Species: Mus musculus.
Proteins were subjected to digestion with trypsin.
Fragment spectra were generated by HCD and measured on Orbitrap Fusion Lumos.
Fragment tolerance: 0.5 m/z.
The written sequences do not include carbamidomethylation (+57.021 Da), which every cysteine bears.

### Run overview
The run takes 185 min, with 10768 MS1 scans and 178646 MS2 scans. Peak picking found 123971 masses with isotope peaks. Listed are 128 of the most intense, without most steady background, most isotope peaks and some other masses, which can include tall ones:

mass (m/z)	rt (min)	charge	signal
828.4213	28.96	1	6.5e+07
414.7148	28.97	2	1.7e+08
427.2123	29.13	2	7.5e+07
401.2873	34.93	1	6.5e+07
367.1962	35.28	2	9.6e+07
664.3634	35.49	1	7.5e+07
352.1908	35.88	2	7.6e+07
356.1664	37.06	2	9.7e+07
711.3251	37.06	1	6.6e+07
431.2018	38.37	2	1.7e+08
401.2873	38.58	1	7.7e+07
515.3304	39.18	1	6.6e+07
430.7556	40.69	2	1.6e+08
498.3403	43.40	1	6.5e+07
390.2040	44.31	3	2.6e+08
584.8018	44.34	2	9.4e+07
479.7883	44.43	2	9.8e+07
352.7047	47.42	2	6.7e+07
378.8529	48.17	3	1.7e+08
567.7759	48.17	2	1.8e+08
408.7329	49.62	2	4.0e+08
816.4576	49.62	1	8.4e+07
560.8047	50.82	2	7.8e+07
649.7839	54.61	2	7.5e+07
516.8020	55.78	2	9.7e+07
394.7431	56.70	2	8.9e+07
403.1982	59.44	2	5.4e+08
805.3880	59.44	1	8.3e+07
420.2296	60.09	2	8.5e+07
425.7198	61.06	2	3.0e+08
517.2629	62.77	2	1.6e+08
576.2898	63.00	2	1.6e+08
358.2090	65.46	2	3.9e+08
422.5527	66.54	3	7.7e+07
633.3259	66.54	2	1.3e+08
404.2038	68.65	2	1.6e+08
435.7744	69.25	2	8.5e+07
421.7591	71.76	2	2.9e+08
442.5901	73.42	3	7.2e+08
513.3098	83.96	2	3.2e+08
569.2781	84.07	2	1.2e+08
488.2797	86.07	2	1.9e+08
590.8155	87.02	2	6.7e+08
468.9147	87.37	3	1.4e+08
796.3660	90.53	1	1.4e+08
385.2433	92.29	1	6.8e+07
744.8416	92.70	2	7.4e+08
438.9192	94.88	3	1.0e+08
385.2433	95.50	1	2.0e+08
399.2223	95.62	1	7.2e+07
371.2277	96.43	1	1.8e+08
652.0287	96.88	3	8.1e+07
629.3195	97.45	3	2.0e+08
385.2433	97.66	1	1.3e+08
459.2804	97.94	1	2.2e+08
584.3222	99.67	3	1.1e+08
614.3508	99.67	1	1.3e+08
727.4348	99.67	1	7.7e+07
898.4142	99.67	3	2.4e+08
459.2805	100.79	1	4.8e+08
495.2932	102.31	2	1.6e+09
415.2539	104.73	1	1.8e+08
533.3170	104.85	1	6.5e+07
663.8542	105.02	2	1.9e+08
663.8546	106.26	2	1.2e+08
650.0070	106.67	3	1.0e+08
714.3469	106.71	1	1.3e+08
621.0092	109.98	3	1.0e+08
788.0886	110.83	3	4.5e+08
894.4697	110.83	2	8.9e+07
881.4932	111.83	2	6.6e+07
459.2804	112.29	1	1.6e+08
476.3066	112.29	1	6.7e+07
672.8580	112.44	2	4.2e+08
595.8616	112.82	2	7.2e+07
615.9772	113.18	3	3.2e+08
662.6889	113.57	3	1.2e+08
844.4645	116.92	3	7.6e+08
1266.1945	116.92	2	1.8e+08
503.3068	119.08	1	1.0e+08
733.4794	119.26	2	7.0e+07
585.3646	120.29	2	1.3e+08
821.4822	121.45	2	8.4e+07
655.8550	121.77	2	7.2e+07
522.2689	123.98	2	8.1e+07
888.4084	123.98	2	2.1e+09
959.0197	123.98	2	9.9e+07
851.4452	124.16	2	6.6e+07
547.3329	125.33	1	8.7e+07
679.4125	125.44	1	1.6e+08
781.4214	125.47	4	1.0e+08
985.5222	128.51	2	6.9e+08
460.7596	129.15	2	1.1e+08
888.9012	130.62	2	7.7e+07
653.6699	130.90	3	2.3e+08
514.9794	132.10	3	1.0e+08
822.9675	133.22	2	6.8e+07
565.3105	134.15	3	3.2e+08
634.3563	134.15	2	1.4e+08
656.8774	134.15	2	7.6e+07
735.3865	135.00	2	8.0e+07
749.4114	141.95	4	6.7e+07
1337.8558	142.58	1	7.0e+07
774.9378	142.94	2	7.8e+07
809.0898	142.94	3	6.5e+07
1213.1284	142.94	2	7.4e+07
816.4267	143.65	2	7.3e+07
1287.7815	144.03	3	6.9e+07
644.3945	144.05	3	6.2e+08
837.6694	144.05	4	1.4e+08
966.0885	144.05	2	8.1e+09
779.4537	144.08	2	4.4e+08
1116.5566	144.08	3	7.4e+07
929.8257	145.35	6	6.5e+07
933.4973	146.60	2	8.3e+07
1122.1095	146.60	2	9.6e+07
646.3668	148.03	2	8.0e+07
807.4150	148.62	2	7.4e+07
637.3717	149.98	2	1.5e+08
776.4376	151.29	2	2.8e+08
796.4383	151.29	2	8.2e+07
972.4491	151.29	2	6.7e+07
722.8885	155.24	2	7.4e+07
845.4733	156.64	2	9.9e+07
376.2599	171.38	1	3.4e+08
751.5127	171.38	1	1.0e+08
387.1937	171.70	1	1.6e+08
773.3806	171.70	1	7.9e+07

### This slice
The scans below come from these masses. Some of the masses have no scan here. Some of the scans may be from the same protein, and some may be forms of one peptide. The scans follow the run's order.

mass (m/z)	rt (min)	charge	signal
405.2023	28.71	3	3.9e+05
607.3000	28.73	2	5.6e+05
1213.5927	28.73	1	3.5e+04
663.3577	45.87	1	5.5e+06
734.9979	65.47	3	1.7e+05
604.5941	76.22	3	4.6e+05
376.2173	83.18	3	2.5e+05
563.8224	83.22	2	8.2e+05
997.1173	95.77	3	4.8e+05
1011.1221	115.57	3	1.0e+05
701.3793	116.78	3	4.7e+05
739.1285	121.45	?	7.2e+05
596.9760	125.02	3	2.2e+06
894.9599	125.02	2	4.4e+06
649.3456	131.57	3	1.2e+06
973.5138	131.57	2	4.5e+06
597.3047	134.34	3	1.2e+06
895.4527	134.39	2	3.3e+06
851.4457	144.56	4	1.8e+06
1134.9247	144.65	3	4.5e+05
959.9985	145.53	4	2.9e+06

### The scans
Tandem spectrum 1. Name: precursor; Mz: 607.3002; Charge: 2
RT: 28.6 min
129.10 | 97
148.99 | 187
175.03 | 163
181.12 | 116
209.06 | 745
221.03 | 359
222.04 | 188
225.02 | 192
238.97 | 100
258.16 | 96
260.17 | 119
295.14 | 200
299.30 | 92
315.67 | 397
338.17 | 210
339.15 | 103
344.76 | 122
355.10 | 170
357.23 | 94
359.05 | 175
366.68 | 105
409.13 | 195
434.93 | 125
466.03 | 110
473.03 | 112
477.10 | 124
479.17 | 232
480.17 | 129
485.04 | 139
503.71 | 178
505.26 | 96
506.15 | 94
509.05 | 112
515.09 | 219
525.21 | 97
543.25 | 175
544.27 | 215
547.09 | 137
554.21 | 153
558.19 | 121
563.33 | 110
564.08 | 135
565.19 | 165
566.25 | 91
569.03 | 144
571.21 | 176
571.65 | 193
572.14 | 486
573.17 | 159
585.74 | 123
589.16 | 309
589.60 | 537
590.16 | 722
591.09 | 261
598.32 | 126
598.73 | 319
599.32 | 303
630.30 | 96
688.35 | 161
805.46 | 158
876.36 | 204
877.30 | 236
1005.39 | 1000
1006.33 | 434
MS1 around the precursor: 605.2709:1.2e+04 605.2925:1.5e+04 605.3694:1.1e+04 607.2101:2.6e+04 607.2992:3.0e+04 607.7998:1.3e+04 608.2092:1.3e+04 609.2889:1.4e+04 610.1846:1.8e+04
Interpretation: AHEANSAETKR [0.95]
Fragment annotation:
y(1)	175.03
y(7)	805.46
y(8)	876.36
y(9)	1005.39
y(10)++	572.14
b(2)	209.06
b(3)	338.17
b(4)	409.13
b(5)-H2O	505.26
a(2)	181.12
precursor-H2O++	598.73
y(9) iso1	1006.33

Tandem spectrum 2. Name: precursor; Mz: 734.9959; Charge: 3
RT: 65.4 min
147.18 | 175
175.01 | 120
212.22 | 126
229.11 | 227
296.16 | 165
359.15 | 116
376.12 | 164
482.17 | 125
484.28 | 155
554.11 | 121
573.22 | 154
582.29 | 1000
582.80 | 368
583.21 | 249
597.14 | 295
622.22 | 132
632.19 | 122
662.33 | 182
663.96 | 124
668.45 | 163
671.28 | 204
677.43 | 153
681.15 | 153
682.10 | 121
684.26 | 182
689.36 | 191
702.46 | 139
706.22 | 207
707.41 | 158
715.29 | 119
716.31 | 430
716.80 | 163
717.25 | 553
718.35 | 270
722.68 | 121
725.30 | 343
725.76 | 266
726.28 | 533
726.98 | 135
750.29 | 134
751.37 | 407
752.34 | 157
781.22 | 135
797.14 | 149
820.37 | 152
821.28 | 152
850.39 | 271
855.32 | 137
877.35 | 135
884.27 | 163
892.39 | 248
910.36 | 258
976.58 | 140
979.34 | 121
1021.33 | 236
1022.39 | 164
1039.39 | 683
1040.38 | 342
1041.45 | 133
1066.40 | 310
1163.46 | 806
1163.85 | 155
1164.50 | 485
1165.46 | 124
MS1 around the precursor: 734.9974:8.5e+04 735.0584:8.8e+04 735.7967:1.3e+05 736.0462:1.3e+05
Interpretation: EPSHDTTAAEPSEVEESATSK isolated at M+1 [0.99]
Fragment annotation:
y(1)	147.18
y(6)	622.22
y(7)	751.37
y(8)	850.39
y(9)	979.34
y(10)	1066.40
y(11)	1163.46
y(11)++	582.29
b(9)	910.36
b(10)	1039.39
b(14)++	726.28
b(16)++	855.32
b(3)-H2O	296.16
b(7)-H2O	750.29
b(8)-H2O	821.28
b(9)-H2O	892.39
y(7) iso1	752.34
b(10) iso1	1040.38

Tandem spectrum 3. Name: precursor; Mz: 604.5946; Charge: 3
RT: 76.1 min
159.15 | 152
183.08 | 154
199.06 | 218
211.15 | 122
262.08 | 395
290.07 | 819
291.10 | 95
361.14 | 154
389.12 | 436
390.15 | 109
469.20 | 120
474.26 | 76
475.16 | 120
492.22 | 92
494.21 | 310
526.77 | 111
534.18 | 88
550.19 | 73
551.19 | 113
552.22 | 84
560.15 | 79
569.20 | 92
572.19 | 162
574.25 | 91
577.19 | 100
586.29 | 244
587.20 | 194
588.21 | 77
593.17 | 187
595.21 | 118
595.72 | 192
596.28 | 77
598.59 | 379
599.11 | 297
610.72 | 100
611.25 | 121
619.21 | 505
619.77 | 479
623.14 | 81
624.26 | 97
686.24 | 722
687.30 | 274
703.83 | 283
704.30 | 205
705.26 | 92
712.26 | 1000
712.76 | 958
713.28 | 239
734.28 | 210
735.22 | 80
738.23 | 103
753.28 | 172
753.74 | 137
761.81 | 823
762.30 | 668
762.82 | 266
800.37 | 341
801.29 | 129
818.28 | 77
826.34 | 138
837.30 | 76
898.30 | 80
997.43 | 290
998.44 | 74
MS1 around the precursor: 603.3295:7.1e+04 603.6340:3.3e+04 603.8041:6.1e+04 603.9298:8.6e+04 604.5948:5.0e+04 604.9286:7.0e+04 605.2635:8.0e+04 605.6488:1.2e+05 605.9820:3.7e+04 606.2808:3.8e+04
Interpretation: CEVWGENHNPNNWR [0.99]
Fragment annotation:
y(2)	361.14
y(3)	475.16
y(5)	686.24
y(6)	800.37
y(7)++	469.20
y(10)++	619.21
y(11)++	712.26
y(12)++	761.81
y(13)++	826.34
b(2)	290.07
b(3)	389.12
y(4)-NH3	572.19
a(2)	262.08
precursor-H2O+++	598.59
immonium W	159.15
b(3) iso1	390.15
y(5) iso1	687.30
y(6) iso1	801.29

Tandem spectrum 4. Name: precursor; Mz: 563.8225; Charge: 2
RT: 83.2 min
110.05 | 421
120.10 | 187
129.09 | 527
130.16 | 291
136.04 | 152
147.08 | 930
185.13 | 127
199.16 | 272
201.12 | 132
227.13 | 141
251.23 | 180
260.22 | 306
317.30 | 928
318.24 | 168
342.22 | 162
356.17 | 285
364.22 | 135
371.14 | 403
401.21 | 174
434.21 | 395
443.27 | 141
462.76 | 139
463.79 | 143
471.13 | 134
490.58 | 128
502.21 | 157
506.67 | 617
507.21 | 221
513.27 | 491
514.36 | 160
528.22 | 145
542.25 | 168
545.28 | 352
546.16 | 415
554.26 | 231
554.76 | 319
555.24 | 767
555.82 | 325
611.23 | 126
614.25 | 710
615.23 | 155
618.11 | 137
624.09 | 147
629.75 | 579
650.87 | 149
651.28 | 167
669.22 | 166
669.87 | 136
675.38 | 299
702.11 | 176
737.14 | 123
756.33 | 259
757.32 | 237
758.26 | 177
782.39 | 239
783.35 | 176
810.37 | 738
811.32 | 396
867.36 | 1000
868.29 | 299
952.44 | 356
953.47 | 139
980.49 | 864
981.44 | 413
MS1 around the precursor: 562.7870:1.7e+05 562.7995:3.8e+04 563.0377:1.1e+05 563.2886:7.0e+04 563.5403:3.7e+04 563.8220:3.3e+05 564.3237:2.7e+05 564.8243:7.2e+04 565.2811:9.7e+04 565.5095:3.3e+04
Interpretation: RVDGWPVGLK [0.99]
Fragment annotation:
y(1)	147.08
y(2)	260.22
y(3)	317.30
y(5)	513.27
y(7)	756.33
b(3)	371.14
b(5)	614.25
b(6)++	356.17
b(7)	810.37
b(8)	867.36
b(8)++	434.21
b(9)	980.49
a(1)	129.09
a(7)	782.39
precursor-H2O++	554.76
y(5) iso1	514.36
b(5) iso1	615.23
b(7) iso1	811.32
b(8) iso1	868.29
b(9) iso1	981.44

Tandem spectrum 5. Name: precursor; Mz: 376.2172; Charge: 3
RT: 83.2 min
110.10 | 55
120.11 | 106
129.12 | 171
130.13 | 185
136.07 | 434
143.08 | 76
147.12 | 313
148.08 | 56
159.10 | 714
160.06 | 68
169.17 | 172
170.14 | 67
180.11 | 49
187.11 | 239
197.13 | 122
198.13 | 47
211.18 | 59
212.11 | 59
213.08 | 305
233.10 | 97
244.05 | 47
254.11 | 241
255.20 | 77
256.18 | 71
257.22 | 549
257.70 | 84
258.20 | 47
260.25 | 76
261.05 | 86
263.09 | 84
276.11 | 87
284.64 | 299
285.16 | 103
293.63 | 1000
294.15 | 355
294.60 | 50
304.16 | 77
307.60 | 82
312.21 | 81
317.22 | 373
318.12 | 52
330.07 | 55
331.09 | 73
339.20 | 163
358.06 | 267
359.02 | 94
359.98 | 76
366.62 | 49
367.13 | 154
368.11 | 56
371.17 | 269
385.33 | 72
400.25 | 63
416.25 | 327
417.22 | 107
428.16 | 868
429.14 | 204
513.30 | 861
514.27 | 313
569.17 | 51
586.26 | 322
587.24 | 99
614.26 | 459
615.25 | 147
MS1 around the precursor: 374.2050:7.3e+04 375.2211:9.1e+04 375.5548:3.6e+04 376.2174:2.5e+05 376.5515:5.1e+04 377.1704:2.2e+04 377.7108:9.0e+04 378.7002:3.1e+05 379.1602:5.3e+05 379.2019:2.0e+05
The same neutral mass as scan 4, in a different charge state and at about the same time. The peaks in common include scan 4's b(3), b(5), y(1), y(2), y(3) and y(5).
Interpretation: RVDGWPVGLK [0.99]
Fragment annotation:
y(1)	147.12
y(2)	260.25
y(3)	317.22
y(4)	416.25
y(5)	513.30
y(5)++	257.22
b(3)	371.17
b(4)	428.16
b(5)	614.26
b(5)++	307.60
a(1) or y(1)-H2O	129.12
immonium W	159.10
y(4) iso1	417.22
b(4) iso1	429.14
y(5) iso1	514.27
b(5) iso1	615.25

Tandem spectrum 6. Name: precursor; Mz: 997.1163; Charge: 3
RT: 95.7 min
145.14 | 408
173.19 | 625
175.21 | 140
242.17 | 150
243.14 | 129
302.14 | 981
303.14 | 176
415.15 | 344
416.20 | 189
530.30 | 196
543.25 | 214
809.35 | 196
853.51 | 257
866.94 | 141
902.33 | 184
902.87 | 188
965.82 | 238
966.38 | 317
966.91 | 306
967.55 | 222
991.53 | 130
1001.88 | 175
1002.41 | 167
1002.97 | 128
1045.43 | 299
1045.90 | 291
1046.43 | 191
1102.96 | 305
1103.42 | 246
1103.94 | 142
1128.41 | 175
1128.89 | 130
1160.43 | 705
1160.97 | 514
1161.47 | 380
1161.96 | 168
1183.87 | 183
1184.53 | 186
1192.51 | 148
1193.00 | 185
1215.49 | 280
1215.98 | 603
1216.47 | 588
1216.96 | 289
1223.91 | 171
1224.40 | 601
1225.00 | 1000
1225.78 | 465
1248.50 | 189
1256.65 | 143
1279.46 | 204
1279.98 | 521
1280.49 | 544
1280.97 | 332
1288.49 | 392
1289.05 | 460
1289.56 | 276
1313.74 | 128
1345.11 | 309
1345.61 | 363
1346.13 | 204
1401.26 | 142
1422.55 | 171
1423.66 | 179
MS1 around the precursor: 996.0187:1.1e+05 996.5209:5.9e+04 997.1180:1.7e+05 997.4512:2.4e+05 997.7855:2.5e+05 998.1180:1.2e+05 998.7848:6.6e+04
Interpretation: TAELQQDDSAGAADGHGSSCQM(ox)LLNQLR [0.99]
Fragment annotation:
y(1)	175.21
y(4)	530.30
y(12)	1422.55
y(14)++	809.35
y(16)++	902.33
y(18)++	966.38
y(19)++	1001.88
y(20)++	1045.43
y(21)++	1102.96
y(22)++	1160.43
y(23)++	1224.40
y(24)++	1288.49
b(2)	173.19
b(3)	302.14
b(4)	415.15
b(5)	543.25
a(2)	145.14
y(12) iso1	1423.66

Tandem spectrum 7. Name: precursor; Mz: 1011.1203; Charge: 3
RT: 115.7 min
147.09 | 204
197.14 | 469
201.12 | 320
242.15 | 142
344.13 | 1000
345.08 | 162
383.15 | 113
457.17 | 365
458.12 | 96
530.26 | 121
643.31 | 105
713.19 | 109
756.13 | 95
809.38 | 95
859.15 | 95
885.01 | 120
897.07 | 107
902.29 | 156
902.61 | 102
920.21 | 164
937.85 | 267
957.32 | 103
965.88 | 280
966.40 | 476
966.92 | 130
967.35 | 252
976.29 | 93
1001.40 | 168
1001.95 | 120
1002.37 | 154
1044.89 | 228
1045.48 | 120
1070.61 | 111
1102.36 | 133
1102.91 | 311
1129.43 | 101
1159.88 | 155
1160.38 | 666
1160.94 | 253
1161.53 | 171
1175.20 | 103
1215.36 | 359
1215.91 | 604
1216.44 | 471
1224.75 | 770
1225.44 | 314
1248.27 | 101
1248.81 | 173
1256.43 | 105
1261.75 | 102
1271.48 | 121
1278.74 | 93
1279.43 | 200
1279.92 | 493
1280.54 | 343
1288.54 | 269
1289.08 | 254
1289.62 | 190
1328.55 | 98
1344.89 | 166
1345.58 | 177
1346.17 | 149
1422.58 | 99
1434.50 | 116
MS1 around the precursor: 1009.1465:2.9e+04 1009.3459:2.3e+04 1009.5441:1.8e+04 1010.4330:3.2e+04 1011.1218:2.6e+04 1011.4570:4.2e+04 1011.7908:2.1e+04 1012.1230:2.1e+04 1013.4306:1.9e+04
Against scan 6, this peptide measures about 42.01 Da heavier. Shared peaks include that scan's y(12), y(14)++, y(16)++, y(18)++, y(19)++, y(21)++, y(22)++ and y(24)++. Moved by the same mass: scan 6's b(3) to 344.13, b(4) to 457.17.
Interpretation: (ac)-TAELQQDDSAGAADGHGSSCQM(ox)LLNQLR [0.99]
Fragment annotation:
y(4)	530.26
y(5)	643.31
y(10)	1278.74
y(12)	1422.58
y(14)++	809.38
y(16)++	902.29
y(17)++	937.85
y(18)++	966.40
y(19)++	1001.95
y(20)++	1044.89
y(21)++	1102.91
y(22)++	1160.38
y(24)++	1288.54
y(24)+++	859.15
y(25)++	1344.89
y(25)+++	897.07
b(3)	344.13
b(4)	457.17
b(6)	713.19
b(2)-H2O	197.14
b(22)-H2O++	1129.43
b(4) iso1	458.12

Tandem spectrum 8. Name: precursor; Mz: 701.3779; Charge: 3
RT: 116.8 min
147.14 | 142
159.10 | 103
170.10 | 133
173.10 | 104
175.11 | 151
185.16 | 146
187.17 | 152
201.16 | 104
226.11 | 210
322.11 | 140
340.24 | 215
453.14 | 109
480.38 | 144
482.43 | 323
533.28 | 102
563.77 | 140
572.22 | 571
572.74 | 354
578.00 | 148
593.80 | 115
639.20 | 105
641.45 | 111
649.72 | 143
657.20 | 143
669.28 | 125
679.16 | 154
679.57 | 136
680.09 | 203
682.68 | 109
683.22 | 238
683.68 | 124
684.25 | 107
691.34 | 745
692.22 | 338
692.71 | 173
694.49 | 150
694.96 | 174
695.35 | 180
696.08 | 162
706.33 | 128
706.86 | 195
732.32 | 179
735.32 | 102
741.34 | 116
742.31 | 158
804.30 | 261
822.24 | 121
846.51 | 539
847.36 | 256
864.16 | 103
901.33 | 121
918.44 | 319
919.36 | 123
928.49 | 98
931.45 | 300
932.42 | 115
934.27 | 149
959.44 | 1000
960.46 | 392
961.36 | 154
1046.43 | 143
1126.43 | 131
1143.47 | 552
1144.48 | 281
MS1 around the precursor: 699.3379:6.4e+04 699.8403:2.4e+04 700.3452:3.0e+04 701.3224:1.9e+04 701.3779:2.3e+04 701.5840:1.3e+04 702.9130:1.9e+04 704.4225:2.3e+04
Interpretation: RLVLSYNLPQNILENCR [0.99]
Fragment annotation:
y(1)	175.11
y(4)	578.00
y(5)	691.34
y(6)	804.30
y(7)	918.44
y(8)	1046.43
y(9)	1143.47
y(9)++	572.22
b(3)++	185.16
b(4)	482.43
b(6)	732.32
b(7)	846.51
b(8)	959.44
b(8)++	480.38
b(11)++	649.72
b(12)++	706.86
y(7)-NH3	901.33
precursor-H2O+++	695.35
y(5) iso1	692.22
b(7) iso1	847.36
y(7) iso1	919.36
b(8) iso1	960.46
y(9) iso1	1144.48

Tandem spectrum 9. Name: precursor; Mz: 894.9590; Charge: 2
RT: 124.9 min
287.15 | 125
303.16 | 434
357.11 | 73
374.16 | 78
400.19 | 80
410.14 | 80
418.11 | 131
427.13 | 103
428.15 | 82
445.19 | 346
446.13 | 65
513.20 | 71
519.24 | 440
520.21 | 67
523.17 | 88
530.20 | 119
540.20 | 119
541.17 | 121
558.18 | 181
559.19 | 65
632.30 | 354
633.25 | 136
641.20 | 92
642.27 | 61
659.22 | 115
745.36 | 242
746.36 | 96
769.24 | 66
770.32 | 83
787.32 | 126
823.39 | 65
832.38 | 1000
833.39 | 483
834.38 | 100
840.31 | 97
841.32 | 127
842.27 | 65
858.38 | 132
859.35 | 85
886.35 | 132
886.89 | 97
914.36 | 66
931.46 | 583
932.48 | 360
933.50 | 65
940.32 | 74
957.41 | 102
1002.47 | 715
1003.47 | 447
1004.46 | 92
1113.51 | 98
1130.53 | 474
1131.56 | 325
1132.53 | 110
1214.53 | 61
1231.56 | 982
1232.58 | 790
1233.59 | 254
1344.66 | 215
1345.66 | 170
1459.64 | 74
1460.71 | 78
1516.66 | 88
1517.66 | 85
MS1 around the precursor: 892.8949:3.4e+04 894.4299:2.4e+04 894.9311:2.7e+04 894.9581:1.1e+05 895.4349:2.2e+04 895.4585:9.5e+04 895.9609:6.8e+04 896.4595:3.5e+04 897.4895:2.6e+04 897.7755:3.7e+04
Interpretation: ASNGDITQAVSLLTDQR [0.99]
Fragment annotation:
y(2)	303.16
y(3)	418.11
y(4)	519.24
y(5)	632.30
y(6)	745.36
y(7)	832.38
y(8)	931.46
y(9)	1002.47
y(10)	1130.53
y(11)	1231.56
y(12)	1344.66
y(13)	1459.64
y(14)	1516.66
b(5)	445.19
b(6)	558.18
b(7)	659.22
b(8)	787.32
b(9)	858.38
b(10)	957.41
y(3)-H2O	400.19
y(8)-NH3	914.36
y(10)-NH3	1113.51
y(11)-NH3	1214.53
b(5)-H2O	427.13
b(6)-H2O	540.20
b(6)-NH3	541.17
b(7)-H2O	641.20
b(8)-H2O	769.24
b(8)-NH3	770.32
b(9)-H2O	840.31
b(9)-NH3	841.32
b(10)-NH3	940.32
a(6)	530.20
precursor-NH3++	886.89
b(5) iso1	446.13
y(4) iso1	520.21
b(6) iso1	559.19
y(5) iso1	633.25
y(6) iso1	746.36
y(7) iso1	833.39
b(9)-NH3 iso1	842.27
b(9) iso1	859.35
y(8) iso1	932.48
y(9) iso1	1003.47
y(10) iso1	1131.56
y(11) iso1	1232.58
y(12) iso1	1345.66
y(13) iso1	1460.71
y(14) iso1	1517.66

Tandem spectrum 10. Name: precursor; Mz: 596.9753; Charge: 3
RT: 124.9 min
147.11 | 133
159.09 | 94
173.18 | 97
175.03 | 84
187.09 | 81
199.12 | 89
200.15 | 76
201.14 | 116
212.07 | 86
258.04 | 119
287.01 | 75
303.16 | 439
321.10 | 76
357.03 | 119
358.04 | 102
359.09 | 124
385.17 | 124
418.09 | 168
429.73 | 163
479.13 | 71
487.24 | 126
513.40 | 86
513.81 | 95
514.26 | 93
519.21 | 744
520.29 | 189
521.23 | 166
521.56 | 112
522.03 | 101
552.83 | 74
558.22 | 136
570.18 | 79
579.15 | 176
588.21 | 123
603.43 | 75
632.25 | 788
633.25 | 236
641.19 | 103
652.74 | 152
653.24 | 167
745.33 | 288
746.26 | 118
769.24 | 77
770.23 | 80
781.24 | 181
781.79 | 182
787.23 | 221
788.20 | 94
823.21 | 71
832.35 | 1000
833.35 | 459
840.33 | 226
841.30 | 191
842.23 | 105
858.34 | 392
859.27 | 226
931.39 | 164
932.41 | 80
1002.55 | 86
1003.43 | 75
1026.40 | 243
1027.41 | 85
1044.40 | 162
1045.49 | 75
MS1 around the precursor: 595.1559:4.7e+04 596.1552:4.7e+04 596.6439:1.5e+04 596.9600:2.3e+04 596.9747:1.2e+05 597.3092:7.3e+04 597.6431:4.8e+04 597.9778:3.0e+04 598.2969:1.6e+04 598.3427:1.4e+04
Same neutral mass as scan 9, at another charge and at about the same time. Shared peaks include that scan's y(2), y(3), y(4), y(5), y(6), y(7), y(8) and y(9).
Interpretation: ASNGDITQAVSLLTDQR [0.99]
Fragment annotation:
y(1)	175.03
y(2)	303.16
y(3)	418.09
y(4)	519.21
y(5)	632.25
y(6)	745.33
y(7)	832.35
y(8)	931.39
y(9)	1002.55
b(2)	159.09
b(6)	558.22
b(8)	787.23
b(9)	858.34
b(9)++	429.73
b(10)++	479.13
b(11)	1044.40
b(12)++	579.15
b(7)-H2O	641.19
b(8)-H2O	769.24
b(8)-NH3	770.23
b(8)-H2O++	385.17
b(9)-H2O	840.33
b(11)-H2O	1026.40
b(11)-H2O++	513.81
b(12)-H2O++	570.18
y(4) iso1	520.29
y(5) iso1	633.25
y(6) iso1	746.26
b(8) iso1	788.20
y(7) iso1	833.35
y(8) iso1	932.41
b(11)-H2O iso1	1027.41
b(11) iso1	1045.49

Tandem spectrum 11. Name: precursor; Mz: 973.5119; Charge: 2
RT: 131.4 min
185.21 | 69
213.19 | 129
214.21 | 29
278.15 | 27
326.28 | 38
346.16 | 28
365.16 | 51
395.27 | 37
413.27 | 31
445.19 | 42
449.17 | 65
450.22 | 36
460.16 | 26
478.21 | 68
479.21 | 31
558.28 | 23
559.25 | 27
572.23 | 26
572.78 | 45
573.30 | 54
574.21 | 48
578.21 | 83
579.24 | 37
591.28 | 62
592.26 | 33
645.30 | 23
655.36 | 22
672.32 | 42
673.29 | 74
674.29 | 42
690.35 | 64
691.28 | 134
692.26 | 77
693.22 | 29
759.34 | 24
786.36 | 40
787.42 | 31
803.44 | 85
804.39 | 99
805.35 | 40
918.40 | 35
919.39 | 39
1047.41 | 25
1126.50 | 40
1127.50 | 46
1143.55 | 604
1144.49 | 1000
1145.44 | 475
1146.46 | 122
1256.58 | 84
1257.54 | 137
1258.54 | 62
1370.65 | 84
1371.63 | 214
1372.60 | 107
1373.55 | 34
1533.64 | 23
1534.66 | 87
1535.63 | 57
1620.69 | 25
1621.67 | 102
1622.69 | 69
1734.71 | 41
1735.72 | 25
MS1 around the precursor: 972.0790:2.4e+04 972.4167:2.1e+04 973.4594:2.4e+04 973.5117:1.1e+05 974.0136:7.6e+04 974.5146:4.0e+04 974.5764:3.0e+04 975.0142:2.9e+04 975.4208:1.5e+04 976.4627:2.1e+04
Against scan 8, this peptide measures about 156.10 Da lighter. Shared peaks include scan 8's y(4), y(5), y(6), y(7), y(9) and y(9)++. Moved by the same mass: scan 8's b(4) to 326.28 (b(3) here), b(7) to 690.35 (b(6) here), b(8) to 803.44 (b(7) here).
Interpretation: LVLSYNLPQNILENCR [0.99]
Fragment annotation:
y(3)	449.17
y(4)	578.21
y(5)	691.28
y(6)	804.39
y(7)	918.40
y(9)	1143.55
y(9)++	572.23
y(10)	1256.58
y(11)	1370.65
y(12)	1533.64
y(13)	1620.69
b(2)	213.19
b(3)	326.28
b(4)	413.27
b(6)	690.35
b(7)	803.44
y(9)-NH3	1126.50
b(4)-H2O	395.27
b(5)-H2O	558.28
b(5)-NH3	559.25
b(6)-H2O	672.32
a(2)	185.21
y(4) iso1	579.24
y(5) iso1	692.26
y(6) iso1	805.35

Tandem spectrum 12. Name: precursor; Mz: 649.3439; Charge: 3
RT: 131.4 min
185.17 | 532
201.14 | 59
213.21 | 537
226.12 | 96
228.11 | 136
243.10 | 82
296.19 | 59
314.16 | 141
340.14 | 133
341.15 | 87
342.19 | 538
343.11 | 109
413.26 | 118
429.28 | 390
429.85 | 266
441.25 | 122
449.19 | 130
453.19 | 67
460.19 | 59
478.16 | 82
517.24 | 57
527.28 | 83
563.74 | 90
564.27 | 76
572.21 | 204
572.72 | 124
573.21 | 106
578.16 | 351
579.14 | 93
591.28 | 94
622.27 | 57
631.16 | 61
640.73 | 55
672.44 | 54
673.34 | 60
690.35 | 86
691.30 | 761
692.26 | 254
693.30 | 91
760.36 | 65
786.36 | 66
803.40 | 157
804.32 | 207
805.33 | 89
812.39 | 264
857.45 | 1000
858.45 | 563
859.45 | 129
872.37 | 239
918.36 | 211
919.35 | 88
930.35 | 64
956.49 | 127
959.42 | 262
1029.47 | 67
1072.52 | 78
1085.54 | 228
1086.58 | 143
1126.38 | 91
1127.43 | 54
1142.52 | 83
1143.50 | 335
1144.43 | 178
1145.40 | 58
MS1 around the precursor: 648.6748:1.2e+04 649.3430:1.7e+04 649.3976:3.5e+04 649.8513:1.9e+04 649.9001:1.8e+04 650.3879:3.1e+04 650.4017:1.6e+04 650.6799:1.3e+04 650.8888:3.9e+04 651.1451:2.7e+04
The same neutral mass as scan 11, in a different charge state and at about the same time. Recurring here: scan 11's b(7), y(3), y(4), y(5), y(6), y(7), y(9) and y(9)++.
Interpretation: LVLSYNLPQNILENCR [0.99]
Fragment annotation:
y(3)	449.19
y(4)	578.16
y(5)	691.30
y(6)	804.32
y(7)	918.36
y(7)++	460.19
y(9)	1143.50
y(9)++	572.21
b(2)	213.21
b(4)	413.26
b(6)	690.35
b(7)	803.40
b(10)	1142.52
y(8)-NH3	1029.47
b(6)-H2O	672.44
a(2)	185.17
y(4) iso1	579.14
y(5) iso1	692.26
y(6) iso1	805.33
y(7) iso1	919.35
y(9) iso1	1144.43

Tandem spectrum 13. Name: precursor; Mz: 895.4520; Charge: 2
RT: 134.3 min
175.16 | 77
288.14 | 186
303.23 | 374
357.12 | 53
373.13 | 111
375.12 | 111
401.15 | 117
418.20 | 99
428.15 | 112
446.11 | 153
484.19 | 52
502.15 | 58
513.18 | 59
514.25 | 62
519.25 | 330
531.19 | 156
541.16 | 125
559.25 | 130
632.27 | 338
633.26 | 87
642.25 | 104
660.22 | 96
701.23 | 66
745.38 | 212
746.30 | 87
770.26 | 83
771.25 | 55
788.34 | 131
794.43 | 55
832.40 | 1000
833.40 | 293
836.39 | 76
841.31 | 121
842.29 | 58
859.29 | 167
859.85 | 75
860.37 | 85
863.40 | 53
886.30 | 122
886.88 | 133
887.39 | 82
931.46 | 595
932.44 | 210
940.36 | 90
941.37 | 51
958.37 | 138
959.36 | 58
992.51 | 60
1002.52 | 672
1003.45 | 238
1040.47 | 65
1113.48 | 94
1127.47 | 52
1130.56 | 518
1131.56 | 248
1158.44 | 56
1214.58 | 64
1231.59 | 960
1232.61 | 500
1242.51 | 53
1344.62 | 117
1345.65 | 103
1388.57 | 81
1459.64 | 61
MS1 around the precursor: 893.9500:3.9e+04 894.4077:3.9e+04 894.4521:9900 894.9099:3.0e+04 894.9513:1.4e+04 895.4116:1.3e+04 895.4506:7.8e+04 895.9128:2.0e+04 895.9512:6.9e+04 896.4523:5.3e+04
Against scan 10, this peptide measures about 0.99 Da heavier. Recurring here: scan 10's y(2), y(3), y(4), y(5), y(6), y(7), y(8) and y(9).
Interpretation: ASN(deam)GDITQAVSLLTDQR [0.95]
Fragment annotation:
y(1)	175.16
y(2)	303.23
y(3)	418.20
y(4)	519.25
y(5)	632.27
y(6)	745.38
y(7)	832.40
y(8)	931.46
y(9)	1002.52
y(10)	1130.56
y(11)	1231.59
y(12)	1344.62
y(16)++	859.85
b(5)	446.11
b(6)	559.25
b(7)	660.22
b(8)	788.34
b(9)	859.29
b(10)	958.37
b(12)	1158.44
y(3)-NH3	401.15
y(4)-NH3	502.15
y(10)-NH3	1113.48
y(11)-NH3	1214.58
b(5)-H2O	428.15
b(6)-H2O	541.16
b(7)-H2O	642.25
b(8)-H2O	770.26
b(9)-H2O	841.31
b(10)-H2O	940.36
a(6)	531.19
precursor-H2O++	886.30
y(5) iso1	633.26
y(6) iso1	746.30
y(7) iso1	833.40
y(8) iso1	932.44
b(10) iso1	959.36
y(9) iso1	1003.45
y(10) iso1	1131.56
y(11) iso1	1232.61
y(12) iso1	1345.65

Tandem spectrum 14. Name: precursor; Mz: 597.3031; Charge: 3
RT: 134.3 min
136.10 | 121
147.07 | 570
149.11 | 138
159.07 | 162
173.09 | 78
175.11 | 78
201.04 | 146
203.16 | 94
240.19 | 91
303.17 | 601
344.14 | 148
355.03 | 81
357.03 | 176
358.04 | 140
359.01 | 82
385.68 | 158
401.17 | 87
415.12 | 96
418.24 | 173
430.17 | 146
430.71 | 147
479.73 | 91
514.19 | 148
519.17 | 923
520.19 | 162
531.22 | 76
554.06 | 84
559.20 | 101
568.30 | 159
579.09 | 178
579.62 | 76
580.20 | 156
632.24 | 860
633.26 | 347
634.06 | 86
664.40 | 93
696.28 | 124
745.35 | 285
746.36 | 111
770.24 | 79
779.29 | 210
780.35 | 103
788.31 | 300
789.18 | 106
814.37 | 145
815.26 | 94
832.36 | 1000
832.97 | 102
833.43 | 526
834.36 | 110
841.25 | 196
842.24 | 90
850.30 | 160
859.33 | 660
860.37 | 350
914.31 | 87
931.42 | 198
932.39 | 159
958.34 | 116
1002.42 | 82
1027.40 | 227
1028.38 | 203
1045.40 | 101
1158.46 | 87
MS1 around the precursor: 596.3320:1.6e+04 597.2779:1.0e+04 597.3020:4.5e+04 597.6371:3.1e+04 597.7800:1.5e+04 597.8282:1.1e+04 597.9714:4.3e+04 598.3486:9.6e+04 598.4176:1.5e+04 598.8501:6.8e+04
The same neutral mass as scan 13, at another charge and at about the same time. Recurring here: that scan's y(2), y(3), y(4), y(5), y(6), y(7), y(8) and y(9).
Interpretation: ASN(deam)GDITQAVSLLTDQR [0.95]
Fragment annotation:
y(1)	175.11
y(2)	303.17
y(3)	418.24
y(4)	519.17
y(5)	632.24
y(6)	745.35
y(7)	832.36
y(8)	931.42
y(9)	1002.42
b(2)	159.07
b(6)	559.20
b(8)	788.31
b(9)	859.33
b(9)++	430.17
b(10)	958.34
b(10)++	479.73
b(11)	1045.40
b(12)	1158.46
b(12)++	579.62
y(3)-NH3	401.17
y(7)-H2O	814.37
b(8)-H2O	770.24
b(8)-H2O++	385.68
b(11)-H2O	1027.40
b(11)-H2O++	514.19
a(6)	531.22
y(4) iso1	520.19
y(5) iso1	633.26
y(6) iso1	746.36
b(8) iso1	789.18
y(7)-H2O iso1	815.26
b(9) iso1	860.37

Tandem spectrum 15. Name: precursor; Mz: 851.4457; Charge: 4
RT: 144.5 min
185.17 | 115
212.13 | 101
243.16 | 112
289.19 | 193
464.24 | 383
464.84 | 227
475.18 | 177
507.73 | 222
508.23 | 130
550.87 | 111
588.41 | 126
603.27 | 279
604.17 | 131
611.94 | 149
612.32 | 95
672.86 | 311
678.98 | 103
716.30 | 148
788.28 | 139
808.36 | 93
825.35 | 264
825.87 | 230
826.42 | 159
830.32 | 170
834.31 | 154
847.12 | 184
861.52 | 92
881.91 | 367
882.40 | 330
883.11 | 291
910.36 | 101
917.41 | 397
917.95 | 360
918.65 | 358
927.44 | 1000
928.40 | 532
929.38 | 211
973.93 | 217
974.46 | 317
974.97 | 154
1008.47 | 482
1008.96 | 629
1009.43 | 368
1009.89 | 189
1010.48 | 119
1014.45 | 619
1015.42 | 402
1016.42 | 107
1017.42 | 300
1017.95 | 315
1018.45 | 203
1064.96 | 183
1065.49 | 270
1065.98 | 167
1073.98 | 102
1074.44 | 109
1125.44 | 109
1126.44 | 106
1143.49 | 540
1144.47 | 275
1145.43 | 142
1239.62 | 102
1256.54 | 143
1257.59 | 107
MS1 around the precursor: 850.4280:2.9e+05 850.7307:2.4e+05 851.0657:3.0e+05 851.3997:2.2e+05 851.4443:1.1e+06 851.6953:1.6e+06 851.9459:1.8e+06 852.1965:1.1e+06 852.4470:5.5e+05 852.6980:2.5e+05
Interpretation: VIDLTHDNKDDLQAAIALSLLESPNIQADNR [0.99]
Fragment annotation:
y(2)	289.19
y(4)	475.18
y(5)	603.27
y(6)	716.30
y(7)	830.32
y(8)	927.44
y(8)++	464.24
y(9)	1014.45
y(9)++	507.73
y(10)	1143.49
y(11)	1256.54
b(15)++	825.35
b(15)+++	550.87
b(16)++	881.91
b(16)+++	588.41
b(17)++	917.41
b(18)++	974.46
b(19)++	1017.95
b(20)++	1074.44
y(8)-NH3	910.36
y(10)-H2O	1125.44
a(2)	185.17
b(19)-H2O++ or a(9)	1008.47
precursor-H2O++++	847.12
y(5) iso1	604.17
y(8) iso1	928.40
y(9) iso1	1015.42
y(10) iso1	1144.47
y(11) iso1	1257.59

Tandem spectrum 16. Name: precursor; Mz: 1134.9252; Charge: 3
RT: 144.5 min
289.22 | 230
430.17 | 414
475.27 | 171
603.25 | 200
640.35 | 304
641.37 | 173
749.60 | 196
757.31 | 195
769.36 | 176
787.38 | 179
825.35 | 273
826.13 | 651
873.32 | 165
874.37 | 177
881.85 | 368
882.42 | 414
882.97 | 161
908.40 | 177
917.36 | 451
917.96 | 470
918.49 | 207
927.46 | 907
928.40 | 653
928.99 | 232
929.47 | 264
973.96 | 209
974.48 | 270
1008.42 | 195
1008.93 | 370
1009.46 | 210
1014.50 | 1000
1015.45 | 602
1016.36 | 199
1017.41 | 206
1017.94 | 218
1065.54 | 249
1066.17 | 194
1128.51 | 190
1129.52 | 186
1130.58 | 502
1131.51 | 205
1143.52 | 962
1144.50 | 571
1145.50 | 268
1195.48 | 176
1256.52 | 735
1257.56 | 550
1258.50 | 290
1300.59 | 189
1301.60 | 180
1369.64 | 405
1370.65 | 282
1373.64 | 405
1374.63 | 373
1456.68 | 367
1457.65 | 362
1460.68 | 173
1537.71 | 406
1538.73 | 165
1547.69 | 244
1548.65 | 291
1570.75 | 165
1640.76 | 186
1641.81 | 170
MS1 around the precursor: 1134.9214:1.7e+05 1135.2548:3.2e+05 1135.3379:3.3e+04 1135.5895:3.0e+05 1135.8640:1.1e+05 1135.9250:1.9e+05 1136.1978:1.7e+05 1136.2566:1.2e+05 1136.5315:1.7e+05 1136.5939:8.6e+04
Same neutral mass as scan 15, at another charge and at about the same time. Recurring here: scan 15's b(19)++, y(2), y(4), y(5), y(8), y(9), y(10) and y(11).
Interpretation: VIDLTHDNKDDLQAAIALSLLESPNIQADNR [0.90]
Fragment annotation:
y(2)	289.22
y(4)	475.27
y(5)	603.25
y(8)	927.46
y(9)	1014.50
y(10)	1143.52
y(11)	1256.52
y(12)	1369.64
y(13)	1456.68
y(15)	1640.76
b(8)	908.40
b(15)++	825.35
b(16)++	882.42
b(17)++	917.96
b(18)++	974.48
b(19)++	1017.94
b(21)++	1130.58
b(22)++	1195.48
b(23)+++	826.13
b(19)-H2O++ or a(9)	1008.42
b(20)-NH3++ or b(20)-H2O++	1065.54
y(8) iso1	928.40
y(9) iso1	1015.45
y(10) iso1	1144.50
y(11) iso1	1257.56
y(12) iso1	1370.65
y(13) iso1	1457.65
y(15) iso1	1641.81

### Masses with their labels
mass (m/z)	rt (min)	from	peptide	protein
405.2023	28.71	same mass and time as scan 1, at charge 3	AHEANSAETKR	Usp28
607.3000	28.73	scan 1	AHEANSAETKR	Usp28
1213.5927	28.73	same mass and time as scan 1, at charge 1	AHEANSAETKR	Usp28
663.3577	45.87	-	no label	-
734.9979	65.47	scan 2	EPSHDTTAAEPSEVEESATSK isolated at M+1	Usp28
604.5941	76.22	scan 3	CEVWGENHNPNNWR	Usp28
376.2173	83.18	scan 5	RVDGWPVGLK	Usp28
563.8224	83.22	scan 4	RVDGWPVGLK	Usp28
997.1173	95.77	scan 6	TAELQQDDSAGAADGHGSSCQM(ox)LLNQLR	Usp28
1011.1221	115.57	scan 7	(ac)-TAELQQDDSAGAADGHGSSCQM(ox)LLNQLR	Usp28
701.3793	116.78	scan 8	RLVLSYNLPQNILENCR	Usp28
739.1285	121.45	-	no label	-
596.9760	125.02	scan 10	ASNGDITQAVSLLTDQR	Usp28
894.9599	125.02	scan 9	ASNGDITQAVSLLTDQR	Usp28
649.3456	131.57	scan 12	LVLSYNLPQNILENCR	Usp28
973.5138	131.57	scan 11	LVLSYNLPQNILENCR	Usp28
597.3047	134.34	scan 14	ASN(deam)GDITQAVSLLTDQR	Usp28
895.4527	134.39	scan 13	ASN(deam)GDITQAVSLLTDQR	Usp28
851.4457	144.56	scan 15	VIDLTHDNKDDLQAAIALSLLESPNIQADNR	Usp28
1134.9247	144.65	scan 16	VIDLTHDNKDDLQAAIALSLLESPNIQADNR	Usp28
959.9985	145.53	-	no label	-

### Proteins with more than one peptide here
- Scans 1, 2, 3, 4, 5, 6, 7, 8, 9, 10, 11, 12, 13, 14, 15 and 16: 9 peptides of Ubiquitin carboxyl-terminal hydrolase 28 (Usp28, Q5I043). These scans cover residues 2-29, 46-62, 65-85, 91-121, 126-136, 142-165 and 188-204 of its 1051 residues.